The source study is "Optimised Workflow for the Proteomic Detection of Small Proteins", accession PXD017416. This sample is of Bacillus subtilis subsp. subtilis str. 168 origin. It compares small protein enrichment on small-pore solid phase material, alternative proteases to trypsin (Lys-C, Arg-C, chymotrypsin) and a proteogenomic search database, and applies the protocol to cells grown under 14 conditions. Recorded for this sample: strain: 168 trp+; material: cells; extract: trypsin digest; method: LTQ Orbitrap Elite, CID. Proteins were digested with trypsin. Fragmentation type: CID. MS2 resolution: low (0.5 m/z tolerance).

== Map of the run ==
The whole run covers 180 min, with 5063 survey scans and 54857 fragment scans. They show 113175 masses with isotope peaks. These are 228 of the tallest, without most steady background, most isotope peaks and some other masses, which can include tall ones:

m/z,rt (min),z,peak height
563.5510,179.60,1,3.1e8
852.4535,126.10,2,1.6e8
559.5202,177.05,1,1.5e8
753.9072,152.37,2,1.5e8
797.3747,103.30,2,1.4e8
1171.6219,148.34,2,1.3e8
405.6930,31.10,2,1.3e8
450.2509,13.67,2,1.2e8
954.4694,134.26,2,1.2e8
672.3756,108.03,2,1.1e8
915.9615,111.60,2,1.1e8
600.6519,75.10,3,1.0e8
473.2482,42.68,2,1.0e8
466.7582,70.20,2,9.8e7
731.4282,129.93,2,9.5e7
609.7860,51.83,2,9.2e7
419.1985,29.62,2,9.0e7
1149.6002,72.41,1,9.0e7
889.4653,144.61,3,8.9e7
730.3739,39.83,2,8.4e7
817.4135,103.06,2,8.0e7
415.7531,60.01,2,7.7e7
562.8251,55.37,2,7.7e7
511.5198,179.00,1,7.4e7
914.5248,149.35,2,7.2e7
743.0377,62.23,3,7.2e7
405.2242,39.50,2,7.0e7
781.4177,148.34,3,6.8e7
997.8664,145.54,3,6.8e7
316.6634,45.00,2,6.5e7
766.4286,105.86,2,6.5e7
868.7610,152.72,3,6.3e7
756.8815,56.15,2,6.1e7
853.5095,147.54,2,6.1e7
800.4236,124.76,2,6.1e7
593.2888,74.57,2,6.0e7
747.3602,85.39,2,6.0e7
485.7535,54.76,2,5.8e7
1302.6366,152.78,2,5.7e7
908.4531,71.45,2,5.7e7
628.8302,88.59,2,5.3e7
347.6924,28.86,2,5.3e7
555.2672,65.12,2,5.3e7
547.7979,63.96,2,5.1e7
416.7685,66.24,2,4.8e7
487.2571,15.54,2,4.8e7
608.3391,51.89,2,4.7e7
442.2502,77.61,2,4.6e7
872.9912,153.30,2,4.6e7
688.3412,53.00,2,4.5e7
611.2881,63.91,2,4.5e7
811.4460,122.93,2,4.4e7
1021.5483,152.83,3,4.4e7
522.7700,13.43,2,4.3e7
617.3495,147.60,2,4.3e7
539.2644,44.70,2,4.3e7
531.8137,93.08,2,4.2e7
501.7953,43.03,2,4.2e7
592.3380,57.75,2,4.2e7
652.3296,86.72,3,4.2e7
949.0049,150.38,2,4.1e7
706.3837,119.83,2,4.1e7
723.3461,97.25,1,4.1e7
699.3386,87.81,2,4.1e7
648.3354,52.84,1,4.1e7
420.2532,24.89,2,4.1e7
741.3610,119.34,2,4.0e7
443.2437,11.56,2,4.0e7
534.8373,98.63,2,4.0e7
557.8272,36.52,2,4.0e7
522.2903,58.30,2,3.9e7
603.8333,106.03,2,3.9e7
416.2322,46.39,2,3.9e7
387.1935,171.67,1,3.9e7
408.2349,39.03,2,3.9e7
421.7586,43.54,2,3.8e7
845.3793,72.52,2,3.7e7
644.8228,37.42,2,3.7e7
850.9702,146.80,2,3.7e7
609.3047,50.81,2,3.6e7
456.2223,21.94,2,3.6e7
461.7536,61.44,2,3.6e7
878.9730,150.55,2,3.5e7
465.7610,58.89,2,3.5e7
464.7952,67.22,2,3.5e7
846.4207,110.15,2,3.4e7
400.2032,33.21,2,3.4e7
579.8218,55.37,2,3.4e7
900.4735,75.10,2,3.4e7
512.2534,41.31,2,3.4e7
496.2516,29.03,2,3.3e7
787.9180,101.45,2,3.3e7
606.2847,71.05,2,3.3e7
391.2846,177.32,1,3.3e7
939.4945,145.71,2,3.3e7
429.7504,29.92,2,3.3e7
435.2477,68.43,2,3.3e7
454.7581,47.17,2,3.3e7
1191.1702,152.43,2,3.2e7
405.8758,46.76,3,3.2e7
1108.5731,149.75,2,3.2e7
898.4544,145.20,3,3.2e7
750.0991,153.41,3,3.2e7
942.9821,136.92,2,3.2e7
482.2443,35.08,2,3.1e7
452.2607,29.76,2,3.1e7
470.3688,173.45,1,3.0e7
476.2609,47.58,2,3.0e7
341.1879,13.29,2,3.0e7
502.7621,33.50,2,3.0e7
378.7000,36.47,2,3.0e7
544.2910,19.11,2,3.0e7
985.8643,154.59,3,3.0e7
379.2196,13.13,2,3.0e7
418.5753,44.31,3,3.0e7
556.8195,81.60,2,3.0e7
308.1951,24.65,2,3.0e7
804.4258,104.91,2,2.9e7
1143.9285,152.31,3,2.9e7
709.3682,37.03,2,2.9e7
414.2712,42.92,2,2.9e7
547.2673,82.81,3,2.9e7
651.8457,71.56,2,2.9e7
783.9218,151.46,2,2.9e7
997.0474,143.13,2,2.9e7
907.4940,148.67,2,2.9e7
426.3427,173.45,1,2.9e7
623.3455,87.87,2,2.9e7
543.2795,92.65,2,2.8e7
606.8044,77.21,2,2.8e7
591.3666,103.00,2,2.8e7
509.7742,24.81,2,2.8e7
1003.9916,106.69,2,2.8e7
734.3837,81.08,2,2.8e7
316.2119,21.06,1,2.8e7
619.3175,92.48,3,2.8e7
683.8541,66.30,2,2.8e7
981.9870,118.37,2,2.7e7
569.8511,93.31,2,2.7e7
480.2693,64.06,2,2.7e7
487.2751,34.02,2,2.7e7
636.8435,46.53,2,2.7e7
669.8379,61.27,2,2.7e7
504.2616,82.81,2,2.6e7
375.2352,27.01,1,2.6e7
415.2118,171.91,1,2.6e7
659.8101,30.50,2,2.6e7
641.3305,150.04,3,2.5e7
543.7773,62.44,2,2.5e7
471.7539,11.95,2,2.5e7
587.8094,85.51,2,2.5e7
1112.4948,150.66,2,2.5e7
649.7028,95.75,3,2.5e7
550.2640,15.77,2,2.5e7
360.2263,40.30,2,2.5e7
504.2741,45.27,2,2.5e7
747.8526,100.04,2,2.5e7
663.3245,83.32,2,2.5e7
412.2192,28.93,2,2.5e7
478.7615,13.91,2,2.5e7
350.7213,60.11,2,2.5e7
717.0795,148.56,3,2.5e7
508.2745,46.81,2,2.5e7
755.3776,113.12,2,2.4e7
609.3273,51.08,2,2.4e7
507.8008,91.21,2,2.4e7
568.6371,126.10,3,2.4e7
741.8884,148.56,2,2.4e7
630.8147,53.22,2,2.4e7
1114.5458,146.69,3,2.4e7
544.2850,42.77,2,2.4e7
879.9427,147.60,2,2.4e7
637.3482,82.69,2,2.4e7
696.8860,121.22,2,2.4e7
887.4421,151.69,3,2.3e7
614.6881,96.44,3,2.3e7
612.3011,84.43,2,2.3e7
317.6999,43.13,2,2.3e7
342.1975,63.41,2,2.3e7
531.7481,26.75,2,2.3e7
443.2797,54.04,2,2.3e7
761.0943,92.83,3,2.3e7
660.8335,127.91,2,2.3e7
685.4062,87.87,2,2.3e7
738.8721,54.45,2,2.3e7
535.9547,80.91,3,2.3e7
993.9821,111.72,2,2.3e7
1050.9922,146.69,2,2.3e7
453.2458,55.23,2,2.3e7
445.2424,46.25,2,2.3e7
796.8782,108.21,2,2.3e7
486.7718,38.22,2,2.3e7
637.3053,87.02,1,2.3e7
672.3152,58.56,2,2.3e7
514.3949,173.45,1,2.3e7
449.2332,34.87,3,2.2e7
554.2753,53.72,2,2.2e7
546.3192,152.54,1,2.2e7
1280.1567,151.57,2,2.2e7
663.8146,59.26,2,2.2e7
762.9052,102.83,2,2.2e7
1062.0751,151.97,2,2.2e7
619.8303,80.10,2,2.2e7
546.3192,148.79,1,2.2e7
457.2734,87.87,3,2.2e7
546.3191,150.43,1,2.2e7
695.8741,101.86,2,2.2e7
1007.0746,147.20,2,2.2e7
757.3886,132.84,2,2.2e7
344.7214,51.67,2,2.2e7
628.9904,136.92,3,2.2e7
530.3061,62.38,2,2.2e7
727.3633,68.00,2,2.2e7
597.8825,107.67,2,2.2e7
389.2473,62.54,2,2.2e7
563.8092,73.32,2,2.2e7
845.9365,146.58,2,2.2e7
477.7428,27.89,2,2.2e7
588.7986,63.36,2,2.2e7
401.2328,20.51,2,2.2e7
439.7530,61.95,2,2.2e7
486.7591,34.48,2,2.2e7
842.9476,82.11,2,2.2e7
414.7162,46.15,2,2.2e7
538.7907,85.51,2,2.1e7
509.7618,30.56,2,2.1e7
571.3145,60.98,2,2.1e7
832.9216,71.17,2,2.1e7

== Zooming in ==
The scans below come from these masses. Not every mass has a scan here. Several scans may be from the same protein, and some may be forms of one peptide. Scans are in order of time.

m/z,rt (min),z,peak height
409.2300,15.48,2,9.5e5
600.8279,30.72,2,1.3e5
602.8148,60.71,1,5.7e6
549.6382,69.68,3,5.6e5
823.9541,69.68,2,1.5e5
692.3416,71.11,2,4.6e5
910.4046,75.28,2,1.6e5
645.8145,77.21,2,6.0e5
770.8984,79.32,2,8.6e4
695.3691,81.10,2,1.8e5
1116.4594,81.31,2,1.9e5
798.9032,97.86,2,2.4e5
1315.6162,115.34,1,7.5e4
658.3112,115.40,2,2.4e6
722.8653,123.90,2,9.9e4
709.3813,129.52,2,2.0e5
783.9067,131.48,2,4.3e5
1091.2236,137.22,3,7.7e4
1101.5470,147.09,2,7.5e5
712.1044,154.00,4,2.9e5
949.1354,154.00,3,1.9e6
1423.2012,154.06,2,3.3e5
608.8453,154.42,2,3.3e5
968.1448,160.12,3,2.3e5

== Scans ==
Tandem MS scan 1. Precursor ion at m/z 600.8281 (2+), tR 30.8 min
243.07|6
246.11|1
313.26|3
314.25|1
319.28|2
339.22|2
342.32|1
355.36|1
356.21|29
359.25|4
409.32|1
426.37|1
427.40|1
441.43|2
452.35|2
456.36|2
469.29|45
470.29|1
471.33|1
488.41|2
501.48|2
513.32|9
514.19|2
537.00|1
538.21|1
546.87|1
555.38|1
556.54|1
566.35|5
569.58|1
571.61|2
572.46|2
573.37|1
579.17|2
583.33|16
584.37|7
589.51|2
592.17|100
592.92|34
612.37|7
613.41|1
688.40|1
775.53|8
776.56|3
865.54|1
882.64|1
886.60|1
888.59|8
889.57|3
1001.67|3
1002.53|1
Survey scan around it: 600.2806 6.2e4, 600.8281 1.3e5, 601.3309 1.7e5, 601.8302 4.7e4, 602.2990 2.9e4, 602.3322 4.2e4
Sequence: QAILYVGHGSR
Conf.: near certain
From: Sirohydrochlorin ferrochelatase (sirB, O34632)
Peak annotations:
592.17  precursor-H2O(2+)
513.32  y5
775.53  y7
888.59  y8
612.37  y6
1001.67  y9
776.56  y7+i
889.57  y8+i
313.26  b3
572.46  b5-NH3
589.51  b5
456.36  y4
514.19  y5+i
613.41  y6+i
1002.53  y9+i
573.37  b5-NH3+i

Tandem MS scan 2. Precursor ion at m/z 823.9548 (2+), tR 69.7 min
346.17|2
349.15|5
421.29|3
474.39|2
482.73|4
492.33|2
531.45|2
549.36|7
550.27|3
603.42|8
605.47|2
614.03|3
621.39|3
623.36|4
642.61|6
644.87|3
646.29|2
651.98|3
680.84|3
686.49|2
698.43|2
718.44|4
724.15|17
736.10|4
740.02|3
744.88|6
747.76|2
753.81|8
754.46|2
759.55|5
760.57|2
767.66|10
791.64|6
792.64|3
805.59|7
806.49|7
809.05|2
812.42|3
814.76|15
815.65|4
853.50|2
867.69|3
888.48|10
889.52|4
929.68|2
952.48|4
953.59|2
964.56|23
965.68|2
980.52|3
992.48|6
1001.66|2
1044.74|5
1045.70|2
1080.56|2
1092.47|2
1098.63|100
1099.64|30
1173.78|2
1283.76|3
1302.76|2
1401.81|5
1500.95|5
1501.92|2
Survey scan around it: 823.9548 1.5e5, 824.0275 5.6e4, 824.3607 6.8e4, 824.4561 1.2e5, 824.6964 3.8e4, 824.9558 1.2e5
Sequence: ISYGKPIGIDEEVVK
Conf.: near certain
From: Sirohydrochlorin ferrochelatase (sirB, O34632)
Peak annotations:
1098.63  y10
1099.64  y10+i
724.15  y13(2+)
814.76  precursor-H2O(2+)
888.48  y8
767.66  y14(2+)
603.42  y5
549.36  b5
642.61  y12(2+)
759.55  b7
1401.81  b13
1044.74  b10
1500.95  b14
718.44  y6
889.52  y8+i
421.29  b4
1283.76  y12
550.27  b5+i
614.03  y11(2+)
1302.76  b12
929.68  b9
346.17  b3-H2O
760.57  b7+i
1173.78  b11
474.39  y4
1045.70  b10+i
1501.92  b14+i

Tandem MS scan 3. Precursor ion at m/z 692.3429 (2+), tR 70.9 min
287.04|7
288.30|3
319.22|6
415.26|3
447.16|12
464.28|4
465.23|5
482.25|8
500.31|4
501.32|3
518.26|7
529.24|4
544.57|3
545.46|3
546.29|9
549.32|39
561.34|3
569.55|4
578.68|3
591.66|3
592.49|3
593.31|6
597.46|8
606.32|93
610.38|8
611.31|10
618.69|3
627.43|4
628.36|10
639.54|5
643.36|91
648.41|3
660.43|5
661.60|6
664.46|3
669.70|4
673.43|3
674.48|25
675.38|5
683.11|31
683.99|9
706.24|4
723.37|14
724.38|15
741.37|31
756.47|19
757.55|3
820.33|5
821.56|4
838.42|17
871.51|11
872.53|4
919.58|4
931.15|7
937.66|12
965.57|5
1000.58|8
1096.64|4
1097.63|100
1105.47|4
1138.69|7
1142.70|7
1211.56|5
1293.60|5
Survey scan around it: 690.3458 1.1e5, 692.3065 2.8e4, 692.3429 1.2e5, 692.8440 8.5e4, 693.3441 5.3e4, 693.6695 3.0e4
Sequence: TANPEDIPEELR
Conf.: near certain
From: Uncharacterized protein YozI (yozI, O31838)
Peak annotations:
1097.63  y9
606.32  y10(2+)
643.36  y5
549.32  y9(2+)
741.37  b7
683.11  precursor-H2O(2+)
756.47  y6
838.42  b8
724.38  b7-NH3
723.37  b7-H2O
871.51  y7
628.36  b6
611.31  b6-NH3
546.29  y4
610.38  b6-H2O
1000.58  y8
287.04  b3
820.33  b8-H2O
1211.56  y10
529.24  y4-NH3
872.53  y7+i
1096.64  b10
757.55  y6+i
288.30  y2

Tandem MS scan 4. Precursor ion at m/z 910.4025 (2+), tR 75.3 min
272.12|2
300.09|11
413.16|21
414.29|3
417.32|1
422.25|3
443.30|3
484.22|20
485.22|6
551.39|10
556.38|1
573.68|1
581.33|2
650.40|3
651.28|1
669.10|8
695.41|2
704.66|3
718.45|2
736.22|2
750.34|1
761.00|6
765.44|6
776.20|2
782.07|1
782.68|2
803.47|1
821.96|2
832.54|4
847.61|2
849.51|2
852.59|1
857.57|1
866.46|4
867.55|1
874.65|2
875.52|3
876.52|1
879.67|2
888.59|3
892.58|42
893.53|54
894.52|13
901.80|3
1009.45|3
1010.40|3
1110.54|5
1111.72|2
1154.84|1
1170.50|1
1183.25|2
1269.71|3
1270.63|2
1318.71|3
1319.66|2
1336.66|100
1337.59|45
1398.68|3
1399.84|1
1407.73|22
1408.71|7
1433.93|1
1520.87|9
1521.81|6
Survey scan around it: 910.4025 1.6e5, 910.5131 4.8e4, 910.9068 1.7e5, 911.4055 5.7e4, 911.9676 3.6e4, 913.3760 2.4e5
Sequence: (cam)-IELAPETDEDVESC(cam)R
Conf.: likely
From: Probable flavodoxin 1 (ykuN, O34737), if the peptide is right
Peak annotations:
1336.66  y11
1337.59  y11+i
1407.73  y12
413.16  b3
484.22  b4
894.52  y7
300.09  b2
551.39  y4
1520.87  y13
669.10  y11(2+)
1408.71  y12+i
1521.81  y13+i
765.44  y6
761.00  y13(2+)
485.22  b4+i
1110.54  y9
1009.45  y8
1269.71  b11
1398.68  b12
414.29  b3+i
704.66  y12(2+)
1318.71  y11-H2O
650.40  y5
422.25  y3
1270.63  b11+i
1111.72  y9+i
651.28  y5+i
1399.84  b12+i

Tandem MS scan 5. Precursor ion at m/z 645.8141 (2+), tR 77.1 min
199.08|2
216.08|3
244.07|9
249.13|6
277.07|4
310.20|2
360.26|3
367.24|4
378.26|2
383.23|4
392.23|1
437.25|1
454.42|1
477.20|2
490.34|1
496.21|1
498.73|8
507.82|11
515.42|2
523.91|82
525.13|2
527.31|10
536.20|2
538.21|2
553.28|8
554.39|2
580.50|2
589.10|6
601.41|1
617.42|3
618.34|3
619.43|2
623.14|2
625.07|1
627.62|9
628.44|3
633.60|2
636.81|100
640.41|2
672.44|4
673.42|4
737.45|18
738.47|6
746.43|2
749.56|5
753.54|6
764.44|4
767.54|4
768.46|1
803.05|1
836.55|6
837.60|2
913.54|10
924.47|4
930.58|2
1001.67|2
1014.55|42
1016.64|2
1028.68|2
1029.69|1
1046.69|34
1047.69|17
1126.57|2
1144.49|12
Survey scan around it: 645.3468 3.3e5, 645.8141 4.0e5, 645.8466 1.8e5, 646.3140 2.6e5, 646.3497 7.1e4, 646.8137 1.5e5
Sequence: LYTC(cam)LIC(cam)GYK
Conf.: near certain
From: Uncharacterized protein YozI (yozI, O31838)
Peak annotations:
636.81  precursor-H2O(2+)
1014.55  y8
1144.49  b9
507.82  y8(2+)
913.54  y7
527.31  y4
498.73  y8-H2O(2+)
249.13  a2
753.54  y6
764.44  b6
367.24  y3
277.07  b2
924.47  b7
360.26  b3-H2O
746.43  b6-H2O
1126.57  b9-H2O
310.20  y2
640.41  y5
378.26  b3

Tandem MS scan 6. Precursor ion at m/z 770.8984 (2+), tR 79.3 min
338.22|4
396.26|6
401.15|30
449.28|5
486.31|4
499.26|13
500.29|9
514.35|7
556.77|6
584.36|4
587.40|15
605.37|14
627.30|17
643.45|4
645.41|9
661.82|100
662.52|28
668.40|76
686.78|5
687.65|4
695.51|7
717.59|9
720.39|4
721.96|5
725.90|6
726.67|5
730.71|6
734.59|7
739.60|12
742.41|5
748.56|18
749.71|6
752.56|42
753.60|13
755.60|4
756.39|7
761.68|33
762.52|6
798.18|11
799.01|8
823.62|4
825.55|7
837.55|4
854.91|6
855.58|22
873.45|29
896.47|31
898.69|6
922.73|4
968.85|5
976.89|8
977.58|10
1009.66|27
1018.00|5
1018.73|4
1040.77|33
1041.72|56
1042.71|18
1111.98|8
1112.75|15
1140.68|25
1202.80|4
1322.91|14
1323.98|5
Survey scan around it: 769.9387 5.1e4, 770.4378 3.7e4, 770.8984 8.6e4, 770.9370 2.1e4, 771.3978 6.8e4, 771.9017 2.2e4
Sequence: ETETAIEVPAVPER
Conf.: likely
From: Protein BsdD (bsdD, C0H3U9), if the peptide is right
Peak annotations:
668.40  y6
1041.72  b10
761.68  precursor-H2O(2+)
896.47  y8
401.15  y3
873.45  b8
1009.66  y9
1140.68  b11
855.58  b8-H2O
1042.71  b10+i
627.30  b6-H2O
645.41  b6
756.39  b7-H2O
514.35  b5-H2O

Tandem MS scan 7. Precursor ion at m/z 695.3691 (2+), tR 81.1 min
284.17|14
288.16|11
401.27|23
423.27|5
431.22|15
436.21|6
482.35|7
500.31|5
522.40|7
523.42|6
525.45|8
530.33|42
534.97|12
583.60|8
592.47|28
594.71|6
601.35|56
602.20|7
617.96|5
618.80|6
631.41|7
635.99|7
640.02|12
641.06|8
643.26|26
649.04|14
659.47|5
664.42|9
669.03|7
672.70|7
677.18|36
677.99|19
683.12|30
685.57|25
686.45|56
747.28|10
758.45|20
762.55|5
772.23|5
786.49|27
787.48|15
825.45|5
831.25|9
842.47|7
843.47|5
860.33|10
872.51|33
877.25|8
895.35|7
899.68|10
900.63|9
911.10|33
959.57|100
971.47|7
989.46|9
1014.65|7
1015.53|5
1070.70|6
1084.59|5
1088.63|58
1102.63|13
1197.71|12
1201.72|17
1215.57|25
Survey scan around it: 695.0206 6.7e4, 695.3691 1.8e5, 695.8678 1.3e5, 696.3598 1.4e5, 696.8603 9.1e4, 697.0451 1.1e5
Sequence: TSLESNDIELIR
Conf.: very likely
From: Uncharacterized protein YddK (yddK, P96648)
Peak annotations:
959.57  y8
1088.63  y9
686.45  precursor-H2O(2+)
601.35  y10(2+)
530.33  y4
872.51  y7
592.47  y10-H2O(2+)
1215.57  b11
401.27  y3
758.45  y6
1201.72  y10
431.22  b4
284.17  b3-H2O
1102.63  b10
1197.71  b11-H2O
288.16  y2
860.33  b8
747.28  b7
989.46  b9
971.47  b9-H2O
842.47  b8-H2O
1070.70  y9-H2O
1084.59  b10-H2O
500.31  b5-H2O

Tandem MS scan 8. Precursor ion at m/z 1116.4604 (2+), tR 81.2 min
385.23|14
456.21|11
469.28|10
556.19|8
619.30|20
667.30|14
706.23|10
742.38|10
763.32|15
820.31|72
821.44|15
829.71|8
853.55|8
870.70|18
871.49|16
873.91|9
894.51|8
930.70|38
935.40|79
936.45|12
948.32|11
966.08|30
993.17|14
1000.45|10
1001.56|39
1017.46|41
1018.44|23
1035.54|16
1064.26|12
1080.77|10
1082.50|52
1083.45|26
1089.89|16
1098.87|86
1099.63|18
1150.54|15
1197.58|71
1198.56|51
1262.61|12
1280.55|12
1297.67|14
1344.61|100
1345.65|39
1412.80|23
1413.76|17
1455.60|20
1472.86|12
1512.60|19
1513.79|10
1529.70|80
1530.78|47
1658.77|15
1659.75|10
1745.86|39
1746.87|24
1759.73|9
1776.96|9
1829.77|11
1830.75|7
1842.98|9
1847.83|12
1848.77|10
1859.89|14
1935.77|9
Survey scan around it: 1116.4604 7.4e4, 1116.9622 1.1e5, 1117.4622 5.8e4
Sequence: ETAANSEGQFDFDGGSYASAAH
Conf.: near certain
From: Sirohydrochlorin ferrochelatase (sirB, O34632)
Peak annotations:
1344.61  y13
1529.70  y15
935.40  y10
820.31  y9
1197.58  y12
1082.50  y11
1198.56  y12+i
1530.78  y15+i
1017.46  b10-H2O
1745.86  y17
1345.65  y13+i
1001.56  y20(2+)
930.70  y18(2+)
966.08  y19(2+)
1083.45  y11+i
1746.87  y17+i
1455.60  y14-NH3
619.30  y6
1512.60  y15-NH3
1035.54  b10
821.44  y9+i
1150.54  b11
1658.77  y16
763.32  y8
1297.67  b12
1859.89  y18
385.23  y4
1280.55  b12-NH3
1847.83  b18
936.45  y10+i
1829.77  b18-H2O
456.21  y5
742.38  b8-H2O
706.23  y7
1513.79  y15-NH3+i
1848.77  b18+i
469.28  b5-H2O
1659.75  y16+i
1759.73  b17-NH3
556.19  b6-H2O
829.71  y16(2+)

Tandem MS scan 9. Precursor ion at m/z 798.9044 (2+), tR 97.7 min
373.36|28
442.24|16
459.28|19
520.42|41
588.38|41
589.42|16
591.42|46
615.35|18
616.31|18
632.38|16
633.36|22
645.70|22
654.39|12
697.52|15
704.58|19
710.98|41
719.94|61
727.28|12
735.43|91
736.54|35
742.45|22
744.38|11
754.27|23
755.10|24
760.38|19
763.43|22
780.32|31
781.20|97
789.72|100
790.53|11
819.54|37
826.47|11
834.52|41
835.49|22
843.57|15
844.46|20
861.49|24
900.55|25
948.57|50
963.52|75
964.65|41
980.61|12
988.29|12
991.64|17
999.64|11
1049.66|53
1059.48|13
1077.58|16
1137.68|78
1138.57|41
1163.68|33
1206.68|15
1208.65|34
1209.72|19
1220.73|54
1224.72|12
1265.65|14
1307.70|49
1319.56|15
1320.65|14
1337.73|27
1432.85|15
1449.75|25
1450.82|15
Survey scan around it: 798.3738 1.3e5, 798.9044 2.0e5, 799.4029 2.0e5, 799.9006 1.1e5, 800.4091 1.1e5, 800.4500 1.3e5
Sequence: ASMSGNTEDIAFIIK
Conf.: near certain
From: Probable flavodoxin 1 (ykuN, O34737)
Peak annotations:
789.72  precursor-H2O(2+)
719.94  y13(2+)
1220.73  y11
1049.66  y9
948.57  y8
1307.70  y12
591.42  y5
520.42  y4
819.54  y7
1163.68  y10
373.36  y3
1337.73  b13
763.43  y14(2+)
704.58  y6
760.38  b8-H2O
1077.58  b11
632.38  b7-NH3
1319.56  b13-H2O
1059.48  b11-H2O
1224.72  b12
654.39  y12(2+)

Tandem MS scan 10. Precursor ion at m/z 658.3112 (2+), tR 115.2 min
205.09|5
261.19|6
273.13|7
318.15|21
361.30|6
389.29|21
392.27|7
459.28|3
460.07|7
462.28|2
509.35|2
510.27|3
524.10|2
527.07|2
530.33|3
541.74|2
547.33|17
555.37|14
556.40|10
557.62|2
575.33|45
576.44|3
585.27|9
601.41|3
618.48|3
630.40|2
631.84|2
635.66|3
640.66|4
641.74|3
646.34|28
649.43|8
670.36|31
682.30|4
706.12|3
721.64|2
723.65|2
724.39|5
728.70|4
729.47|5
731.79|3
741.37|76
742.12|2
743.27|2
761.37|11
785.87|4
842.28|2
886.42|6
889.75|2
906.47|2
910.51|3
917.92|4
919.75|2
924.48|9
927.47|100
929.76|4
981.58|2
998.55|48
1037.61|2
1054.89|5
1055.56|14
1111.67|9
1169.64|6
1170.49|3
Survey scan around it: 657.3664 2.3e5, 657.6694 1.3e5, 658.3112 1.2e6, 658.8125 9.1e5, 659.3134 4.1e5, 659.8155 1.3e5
Sequence: GFLAWADYMNK
Conf.: near certain
From: Probable flavodoxin 1 (ykuN, O34737)
Peak annotations:
927.47  y7
741.37  y6
998.55  y8
575.33  b5
670.36  y5
646.34  b6
318.15  b3
389.29  b4
547.33  a5 or y9-H2O(2+)
555.37  y4
1055.56  b9
761.37  b7
924.48  b8
1111.67  y9
649.43  precursor-H2O(2+)
392.27  y3
361.30  a4
261.19  y2
1169.64  b10
724.39  y6-NH3
205.09  b2
576.44  b5+i
1170.49  b10+i
910.51  y7-NH3
906.47  b8-H2O
1037.61  b9-H2O

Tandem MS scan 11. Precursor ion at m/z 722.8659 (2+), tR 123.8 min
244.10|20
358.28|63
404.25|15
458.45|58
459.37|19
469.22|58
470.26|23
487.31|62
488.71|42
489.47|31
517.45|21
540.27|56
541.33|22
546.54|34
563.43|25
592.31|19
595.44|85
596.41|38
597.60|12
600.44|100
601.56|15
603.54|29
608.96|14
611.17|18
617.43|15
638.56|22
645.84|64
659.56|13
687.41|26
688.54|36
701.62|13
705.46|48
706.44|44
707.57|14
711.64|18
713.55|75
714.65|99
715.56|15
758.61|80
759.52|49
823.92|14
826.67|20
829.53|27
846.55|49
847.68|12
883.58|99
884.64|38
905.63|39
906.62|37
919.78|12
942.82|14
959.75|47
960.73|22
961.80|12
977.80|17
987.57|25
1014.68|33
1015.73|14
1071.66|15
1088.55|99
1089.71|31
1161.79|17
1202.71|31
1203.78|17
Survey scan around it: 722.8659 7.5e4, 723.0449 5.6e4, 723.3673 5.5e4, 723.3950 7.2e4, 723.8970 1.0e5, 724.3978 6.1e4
Sequence: (pyro)-QLEDAFYHGLLR
Conf.: near certain
From: Uncharacterized HTH-type transcriptional regulator YezE (yezE, Q7WY76)
Peak annotations:
595.44  y5
758.61  y6
458.45  y4
469.22  b4
540.27  b5
759.52  y6+i
905.63  y7
596.41  y5+i
546.54  y9(2+)
687.41  b6
987.57  b8
470.26  b4+i
541.33  b5+i
459.37  y4+i
611.17  y10(2+)

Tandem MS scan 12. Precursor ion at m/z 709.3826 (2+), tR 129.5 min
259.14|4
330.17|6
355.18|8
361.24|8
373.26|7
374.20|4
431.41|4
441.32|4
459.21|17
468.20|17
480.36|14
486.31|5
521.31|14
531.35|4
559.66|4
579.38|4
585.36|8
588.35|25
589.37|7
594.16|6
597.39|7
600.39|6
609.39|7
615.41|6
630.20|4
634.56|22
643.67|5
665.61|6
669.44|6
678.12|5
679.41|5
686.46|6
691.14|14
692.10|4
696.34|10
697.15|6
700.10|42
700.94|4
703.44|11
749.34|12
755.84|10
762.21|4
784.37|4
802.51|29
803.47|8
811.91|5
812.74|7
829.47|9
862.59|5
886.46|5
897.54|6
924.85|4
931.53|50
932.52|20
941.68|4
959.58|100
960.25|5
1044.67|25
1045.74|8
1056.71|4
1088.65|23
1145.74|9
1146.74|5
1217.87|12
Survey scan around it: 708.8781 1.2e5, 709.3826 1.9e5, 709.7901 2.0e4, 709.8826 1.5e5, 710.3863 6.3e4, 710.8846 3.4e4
Sequence: SLEEPIDLFNLK
Conf.: near certain
From: Uncharacterized protein YddK (yddK, P96648)
Peak annotations:
959.58  y8
700.10  precursor-H2O(2+)
1044.67  b9
1088.65  y9
634.56  y5
459.21  b4
480.36  y8(2+)
521.31  y4
749.34  y6
1217.87  y10
1045.74  b9+i
609.39  y10(2+)
897.54  b8
669.44  b6
330.17  b3
862.59  y7
441.32  b4-H2O
941.68  y8-H2O
784.37  b7

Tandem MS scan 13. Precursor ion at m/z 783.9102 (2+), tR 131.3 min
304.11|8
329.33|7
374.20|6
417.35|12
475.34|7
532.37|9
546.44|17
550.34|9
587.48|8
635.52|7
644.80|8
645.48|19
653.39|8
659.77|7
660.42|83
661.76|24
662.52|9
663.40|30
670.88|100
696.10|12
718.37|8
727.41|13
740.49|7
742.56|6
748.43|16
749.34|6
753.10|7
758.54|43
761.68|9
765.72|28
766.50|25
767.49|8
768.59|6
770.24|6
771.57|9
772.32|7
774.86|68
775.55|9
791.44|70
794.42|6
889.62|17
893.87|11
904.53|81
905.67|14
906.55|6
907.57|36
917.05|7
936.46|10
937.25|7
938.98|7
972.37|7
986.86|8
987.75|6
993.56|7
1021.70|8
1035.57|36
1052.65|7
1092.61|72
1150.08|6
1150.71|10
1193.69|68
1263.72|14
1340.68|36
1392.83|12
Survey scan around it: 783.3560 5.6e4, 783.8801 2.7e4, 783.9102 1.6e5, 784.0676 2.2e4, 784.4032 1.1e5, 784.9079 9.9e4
Sequence: LLFTGMLMNEIER
Conf.: very likely
From: Sirohydrochlorin ferrochelatase (sirB, O34632)
Peak annotations:
670.88  y11(2+)
660.42  y5
904.53  y7
1092.61  y9
791.44  y6
1193.69  y10
774.86  precursor-H2O(2+)
758.54  b7-H2O
1340.68  y11
1035.57  y8
907.57  b8
663.40  b6
645.48  b6-H2O
889.62  b8-H2O
546.44  y4
1263.72  b11
905.67  y7+i
727.41  y12(2+)
417.35  y3
1392.83  b12
1150.71  b10
532.37  b5
304.11  y2
1021.70  b9
635.52  a6
475.34  b4
993.56  a9
374.20  b3

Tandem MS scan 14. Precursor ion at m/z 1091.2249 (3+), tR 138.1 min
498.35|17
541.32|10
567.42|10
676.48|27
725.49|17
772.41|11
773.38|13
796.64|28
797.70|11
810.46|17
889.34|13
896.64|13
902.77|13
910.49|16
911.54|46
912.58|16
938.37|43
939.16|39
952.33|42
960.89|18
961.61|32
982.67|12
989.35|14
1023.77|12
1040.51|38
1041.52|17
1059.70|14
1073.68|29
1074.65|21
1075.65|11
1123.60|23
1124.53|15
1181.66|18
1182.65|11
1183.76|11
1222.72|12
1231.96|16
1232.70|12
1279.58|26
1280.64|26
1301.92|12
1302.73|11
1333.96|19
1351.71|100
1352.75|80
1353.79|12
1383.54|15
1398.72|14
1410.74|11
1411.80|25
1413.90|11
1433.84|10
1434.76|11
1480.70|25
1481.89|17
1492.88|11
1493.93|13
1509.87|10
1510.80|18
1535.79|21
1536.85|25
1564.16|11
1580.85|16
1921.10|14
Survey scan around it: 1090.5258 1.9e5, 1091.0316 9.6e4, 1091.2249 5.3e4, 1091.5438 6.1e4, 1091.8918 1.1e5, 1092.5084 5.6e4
Sequence: AHISVPVQEISFLELQEPTIETGFEAC(cam)VK
Conf.: very likely
From: Sirohydrochlorin ferrochelatase (sirB, O34632)
Peak annotations:
1351.71  y12
1352.75  y12+i
911.54  y8
952.33  b17-H2O(2+)
1040.51  y9
676.48  a7 or y12(2+)
1480.70  y13
1333.96  b24(2+)
1481.89  y13+i
810.46  y7
1041.52  y9+i
912.58  y8+i
1231.96  b22(2+)
1921.10  b17
896.64  b16(2+)
982.67  y17(2+)
1222.72  b22-H2O(2+)
1433.84  b26(2+)

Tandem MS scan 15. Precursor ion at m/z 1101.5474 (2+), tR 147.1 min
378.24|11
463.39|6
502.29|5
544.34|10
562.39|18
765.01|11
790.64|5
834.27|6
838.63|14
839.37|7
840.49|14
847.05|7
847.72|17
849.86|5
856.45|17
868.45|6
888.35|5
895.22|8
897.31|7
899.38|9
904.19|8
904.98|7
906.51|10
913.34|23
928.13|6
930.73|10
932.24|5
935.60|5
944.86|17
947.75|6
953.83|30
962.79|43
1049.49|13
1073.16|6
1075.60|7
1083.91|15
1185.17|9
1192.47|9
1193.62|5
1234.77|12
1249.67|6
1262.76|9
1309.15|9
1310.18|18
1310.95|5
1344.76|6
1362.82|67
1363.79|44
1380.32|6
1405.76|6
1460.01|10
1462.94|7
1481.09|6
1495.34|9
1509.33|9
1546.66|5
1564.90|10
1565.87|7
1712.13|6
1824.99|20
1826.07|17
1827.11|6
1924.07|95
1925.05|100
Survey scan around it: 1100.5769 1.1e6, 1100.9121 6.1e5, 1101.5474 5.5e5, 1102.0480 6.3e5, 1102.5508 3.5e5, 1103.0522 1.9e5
Sequence: EVFSELEKDDGITTFIVPY
Conf.: near certain
From: Sirohydrochlorin ferrochelatase (sirB, O34632)
Peak annotations:
1925.05  b17+i
1924.07  b17
1362.82  b12
1363.79  b12+i
962.79  b8 or b17(2+)
953.83  y8 or b17-H2O(2+)
913.34  b16(2+)
1824.99  b16
1826.07  b16+i
856.45  b15(2+)
840.49  y7
378.24  y3
1564.90  b14
1192.47  b10
1565.87  b14+i
1344.76  b12-H2O
1712.13  b15
1249.67  b11
463.39  b4
834.27  b7
1193.62  b10+i
1546.66  b14-H2O
935.60  y8-H2O

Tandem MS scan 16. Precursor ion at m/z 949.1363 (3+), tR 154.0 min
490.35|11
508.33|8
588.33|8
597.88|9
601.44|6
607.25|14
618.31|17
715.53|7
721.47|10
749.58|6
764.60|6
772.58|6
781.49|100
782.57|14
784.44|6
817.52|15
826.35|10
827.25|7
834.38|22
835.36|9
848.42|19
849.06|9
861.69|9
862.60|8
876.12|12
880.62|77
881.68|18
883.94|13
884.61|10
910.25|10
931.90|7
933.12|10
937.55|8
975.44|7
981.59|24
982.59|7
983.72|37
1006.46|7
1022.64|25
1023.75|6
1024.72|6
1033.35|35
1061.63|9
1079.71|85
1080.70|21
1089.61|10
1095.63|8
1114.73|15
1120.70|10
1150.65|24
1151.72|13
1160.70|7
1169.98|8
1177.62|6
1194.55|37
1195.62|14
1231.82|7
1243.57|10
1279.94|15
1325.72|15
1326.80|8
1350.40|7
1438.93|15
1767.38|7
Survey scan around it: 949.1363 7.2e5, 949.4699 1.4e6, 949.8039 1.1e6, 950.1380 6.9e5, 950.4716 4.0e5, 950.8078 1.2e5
Sequence: FC(cam)EAVNLFNVMLQEAGAAVYQETLK
Conf.: near certain
From: Probable flavodoxin 1 (ykuN, O34737)
Peak annotations:
781.49  y6
1079.71  y10
880.62  y7
1194.55  b10
983.72  b18(2+)
1033.35  b19(2+)
1022.64  y9
1150.65  y11
981.59  b8
834.38  b7
1080.70  y10+i
848.42  b14(2+)
881.68  y7+i
618.31  y5
1325.72  b11
1438.93  b12
1279.94  y12
817.52  b7-NH3 or y15-H2O(2+)
1114.73  b20(2+)
1195.62  b10+i
607.25  b5
782.57  y6+i
1151.72  y11+i
883.94  b15(2+)
876.12  y16(2+)
490.35  y4
933.12  y17(2+)
1243.57  b22(2+)
826.35  y15(2+)
721.47  b6
835.36  b7+i
1061.63  y10-H2O
597.88  b10(2+)
1326.80  b11+i
508.33  b4
1095.63  b9
1006.46  y18(2+)
982.59  b8+i
1160.70  y21-H2O(2+)
764.60  y6-NH3
1177.62  b10-NH3
1023.75  y9+i
601.44  y5-NH3

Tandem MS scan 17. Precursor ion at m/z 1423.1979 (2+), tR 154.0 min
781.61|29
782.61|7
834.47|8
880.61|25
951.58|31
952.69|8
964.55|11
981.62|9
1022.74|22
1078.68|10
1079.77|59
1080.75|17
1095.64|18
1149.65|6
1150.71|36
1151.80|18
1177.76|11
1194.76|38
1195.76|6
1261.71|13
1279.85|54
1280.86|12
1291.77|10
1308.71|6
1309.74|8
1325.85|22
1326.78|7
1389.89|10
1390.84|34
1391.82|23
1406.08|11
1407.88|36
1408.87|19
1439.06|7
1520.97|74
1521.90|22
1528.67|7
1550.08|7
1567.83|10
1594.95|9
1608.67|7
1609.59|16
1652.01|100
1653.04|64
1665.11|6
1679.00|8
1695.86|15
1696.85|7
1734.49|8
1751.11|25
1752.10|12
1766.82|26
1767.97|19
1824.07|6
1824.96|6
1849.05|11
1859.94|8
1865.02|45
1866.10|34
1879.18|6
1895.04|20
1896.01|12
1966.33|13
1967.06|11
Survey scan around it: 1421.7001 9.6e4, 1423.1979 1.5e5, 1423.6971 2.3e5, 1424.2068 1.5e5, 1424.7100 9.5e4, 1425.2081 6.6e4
Same neutral mass as scan 16, at another charge and at about the same time. The peaks in common include scan 16's b10, b11, y6, y7, y9, y10, y11 and y12.
Sequence: FC(cam)EAVNLFNVMLQEAGAAVYQETLK
Conf.: near certain
From: Probable flavodoxin 1 (ykuN, O34737)
Peak annotations:
1652.01  y15
1520.97  y14
1653.04  y15+i
1079.77  y10
1279.85  y12
1865.02  y17
1194.76  b10
1150.71  y11
1407.88  y13
1866.10  y17+i
1390.84  y13-NH3
951.58  y8
781.61  y6
880.61  y7
1751.11  y16
1391.82  y13-NH3+i
1521.90  y14+i
1325.85  b11
1022.74  y9
1895.04  b17
1408.87  y13+i
1151.80  y11+i
1095.64  b9
1080.75  y10+i
1695.86  b14
1280.86  y12+i
1896.01  b17+i
1752.10  y16+i
1177.76  b10-NH3
964.55  b8-NH3
1078.68  b9-NH3
1389.89  y13-H2O
981.62  b8
952.69  y8+i
834.47  b7
1679.00  b14-NH3
782.61  y6+i
1326.78  b11+i
1696.85  b14+i
1308.71  b11-NH3
1195.76  b10+i
1824.96  b16+i
1824.07  b16

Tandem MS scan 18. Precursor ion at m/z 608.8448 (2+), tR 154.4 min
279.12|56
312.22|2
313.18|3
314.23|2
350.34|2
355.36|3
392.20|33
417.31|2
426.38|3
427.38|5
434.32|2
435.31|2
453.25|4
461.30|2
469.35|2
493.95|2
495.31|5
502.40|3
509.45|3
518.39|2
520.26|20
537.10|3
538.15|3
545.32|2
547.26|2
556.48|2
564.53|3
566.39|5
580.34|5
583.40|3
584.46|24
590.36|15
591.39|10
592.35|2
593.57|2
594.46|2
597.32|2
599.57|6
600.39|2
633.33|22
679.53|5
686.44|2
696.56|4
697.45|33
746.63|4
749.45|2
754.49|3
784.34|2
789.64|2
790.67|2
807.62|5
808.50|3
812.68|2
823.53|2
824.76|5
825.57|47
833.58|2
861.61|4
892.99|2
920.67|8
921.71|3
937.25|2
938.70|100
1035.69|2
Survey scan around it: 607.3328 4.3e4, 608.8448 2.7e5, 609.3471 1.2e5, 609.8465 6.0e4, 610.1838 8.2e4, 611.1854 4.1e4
Sequence: ELLDLLQLPY
Conf.: near certain
From: dTTP/UTP pyrophosphatase (maf, Q02169)
Peak annotations:
938.70  b8
279.12  y2
825.57  b7
392.20  y3
697.45  b6
584.46  b5
633.33  y5
520.26  y4
920.67  b8-H2O
807.62  b7-H2O
566.39  b5-H2O
679.53  b6-H2O
861.61  y7
453.25  b4-H2O
746.63  y6
502.40  y4-H2O
1035.69  b9

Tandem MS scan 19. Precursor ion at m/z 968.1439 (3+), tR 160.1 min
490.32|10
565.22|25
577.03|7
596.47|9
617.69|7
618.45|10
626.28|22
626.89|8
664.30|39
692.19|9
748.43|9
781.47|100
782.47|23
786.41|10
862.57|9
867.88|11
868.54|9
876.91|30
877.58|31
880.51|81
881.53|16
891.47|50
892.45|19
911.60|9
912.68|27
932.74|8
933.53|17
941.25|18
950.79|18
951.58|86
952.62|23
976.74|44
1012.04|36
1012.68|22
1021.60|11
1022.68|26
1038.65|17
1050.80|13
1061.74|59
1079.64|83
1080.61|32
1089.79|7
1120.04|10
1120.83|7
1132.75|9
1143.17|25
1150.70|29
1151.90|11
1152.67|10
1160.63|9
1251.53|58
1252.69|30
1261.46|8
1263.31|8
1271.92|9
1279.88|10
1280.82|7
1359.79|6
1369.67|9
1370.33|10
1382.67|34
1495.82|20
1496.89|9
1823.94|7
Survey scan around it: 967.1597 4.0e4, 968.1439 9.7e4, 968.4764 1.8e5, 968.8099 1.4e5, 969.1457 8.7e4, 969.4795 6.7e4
Compared with scan 16, this peptide measures about 57.02 Da heavier. The peaks in common include scan 16's y4, y5, y6, y7, y9, y10 and y11. Shifted by that mass: scan 16's b4 to 565.22, b5 to 664.30, b7 to 891.47, b8 to 1038.65, b10 to 1251.53.
Sequence: (cam)-FC(cam)EAVNLFNVMLQEAGAAVYQETLK
Conf.: likely
From: Probable flavodoxin 1 (ykuN, O34737), if the peptide is right
Peak annotations:
781.47  y6
951.58  y8
1079.64  y10
880.51  y7
1061.74  b19(2+)
1251.53  b10
891.47  b7
976.74  b17(2+)
664.30  b5
1012.04  b18(2+)
1382.67  b11
1080.61  y10+i
876.91  b14(2+)
1252.69  b10+i
1150.70  y11
912.68  b15(2+)
1022.68  y9
1143.17  b20(2+)
565.22  b4
782.47  y6+i
952.62  y8+i
1495.82  b12
892.45  b7+i
941.25  b16(2+)
1038.65  b8
881.53  y7+i
1021.60  b8-NH3
1151.90  y11+i
490.32  y4
618.45  y5
1120.04  y20(2+)
748.43  b12(2+)
1271.92  b22(2+)
1369.67  b24-H2O(2+)
1160.63  y21-H2O(2+)
862.57  y7-H2O
1132.75  y11-H2O
1496.89  b12+i
1261.46  y23-NH3(2+)
1823.94  b15
577.03  b9(2+)

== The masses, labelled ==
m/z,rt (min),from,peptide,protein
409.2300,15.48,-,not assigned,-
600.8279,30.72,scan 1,QAILYVGHGSR,sirB
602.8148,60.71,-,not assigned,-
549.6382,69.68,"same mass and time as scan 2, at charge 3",ISYGKPIGIDEEVVK,sirB
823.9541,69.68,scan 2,ISYGKPIGIDEEVVK,sirB
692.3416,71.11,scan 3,TANPEDIPEELR,yozI
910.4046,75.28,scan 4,(cam)-IELAPETDEDVESC(cam)R (uncertain),"ykuN, if the peptide is right"
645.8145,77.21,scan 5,LYTC(cam)LIC(cam)GYK,yozI
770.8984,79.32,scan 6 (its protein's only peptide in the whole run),ETETAIEVPAVPER (uncertain),"bsdD, if the peptide is right (rests on one peptide)"
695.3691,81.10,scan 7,TSLESNDIELIR,yddK
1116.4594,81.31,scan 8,ETAANSEGQFDFDGGSYASAAH,sirB
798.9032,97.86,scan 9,ASMSGNTEDIAFIIK,ykuN
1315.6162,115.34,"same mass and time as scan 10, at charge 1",GFLAWADYMNK,ykuN
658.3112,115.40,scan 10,GFLAWADYMNK,ykuN
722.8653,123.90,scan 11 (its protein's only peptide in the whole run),(pyro)-QLEDAFYHGLLR,yezE (rests on one peptide)
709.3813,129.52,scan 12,SLEEPIDLFNLK,yddK
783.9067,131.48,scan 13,LLFTGMLMNEIER,sirB
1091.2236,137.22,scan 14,AHISVPVQEISFLELQEPTIETGFEAC(cam)VK,sirB
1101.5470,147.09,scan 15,EVFSELEKDDGITTFIVPY,sirB
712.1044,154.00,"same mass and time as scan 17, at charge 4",FC(cam)EAVNLFNVMLQEAGAAVYQETLK,ykuN
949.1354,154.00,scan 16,FC(cam)EAVNLFNVMLQEAGAAVYQETLK,ykuN
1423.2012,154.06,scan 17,FC(cam)EAVNLFNVMLQEAGAAVYQETLK,ykuN
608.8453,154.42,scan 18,ELLDLLQLPY,maf
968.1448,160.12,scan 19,(cam)-FC(cam)EAVNLFNVMLQEAGAAVYQETLK (uncertain),"ykuN, if the peptide is right"

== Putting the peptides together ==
- Scans 1, 2, 8, 13, 14 and 15: 6 peptides of Sirohydrochlorin ferrochelatase (sirB, O34632). These scans cover residues 3-13, 30-58, 97-111, 175-206 and 240-261 of its 261 residues.
- Scans 3 and 5: 2 peptides of Uncharacterized protein YozI (yozI, O31838). These scans cover residues 4-13 and 78-89 of its 121 residues.
- Scans 7 and 12: 2 peptides of Uncharacterized protein YddK (yddK, P96648). These scans cover residues 36-47 and 227-238 of its 266 residues.
- Scans 9, 10, 16 and 17: 3 peptides of Probable flavodoxin 1 (ykuN, O34737). These scans cover residues 9-23, 98-122 and 142-152 of its 158 residues. Scans 4 and 19 may belong here too.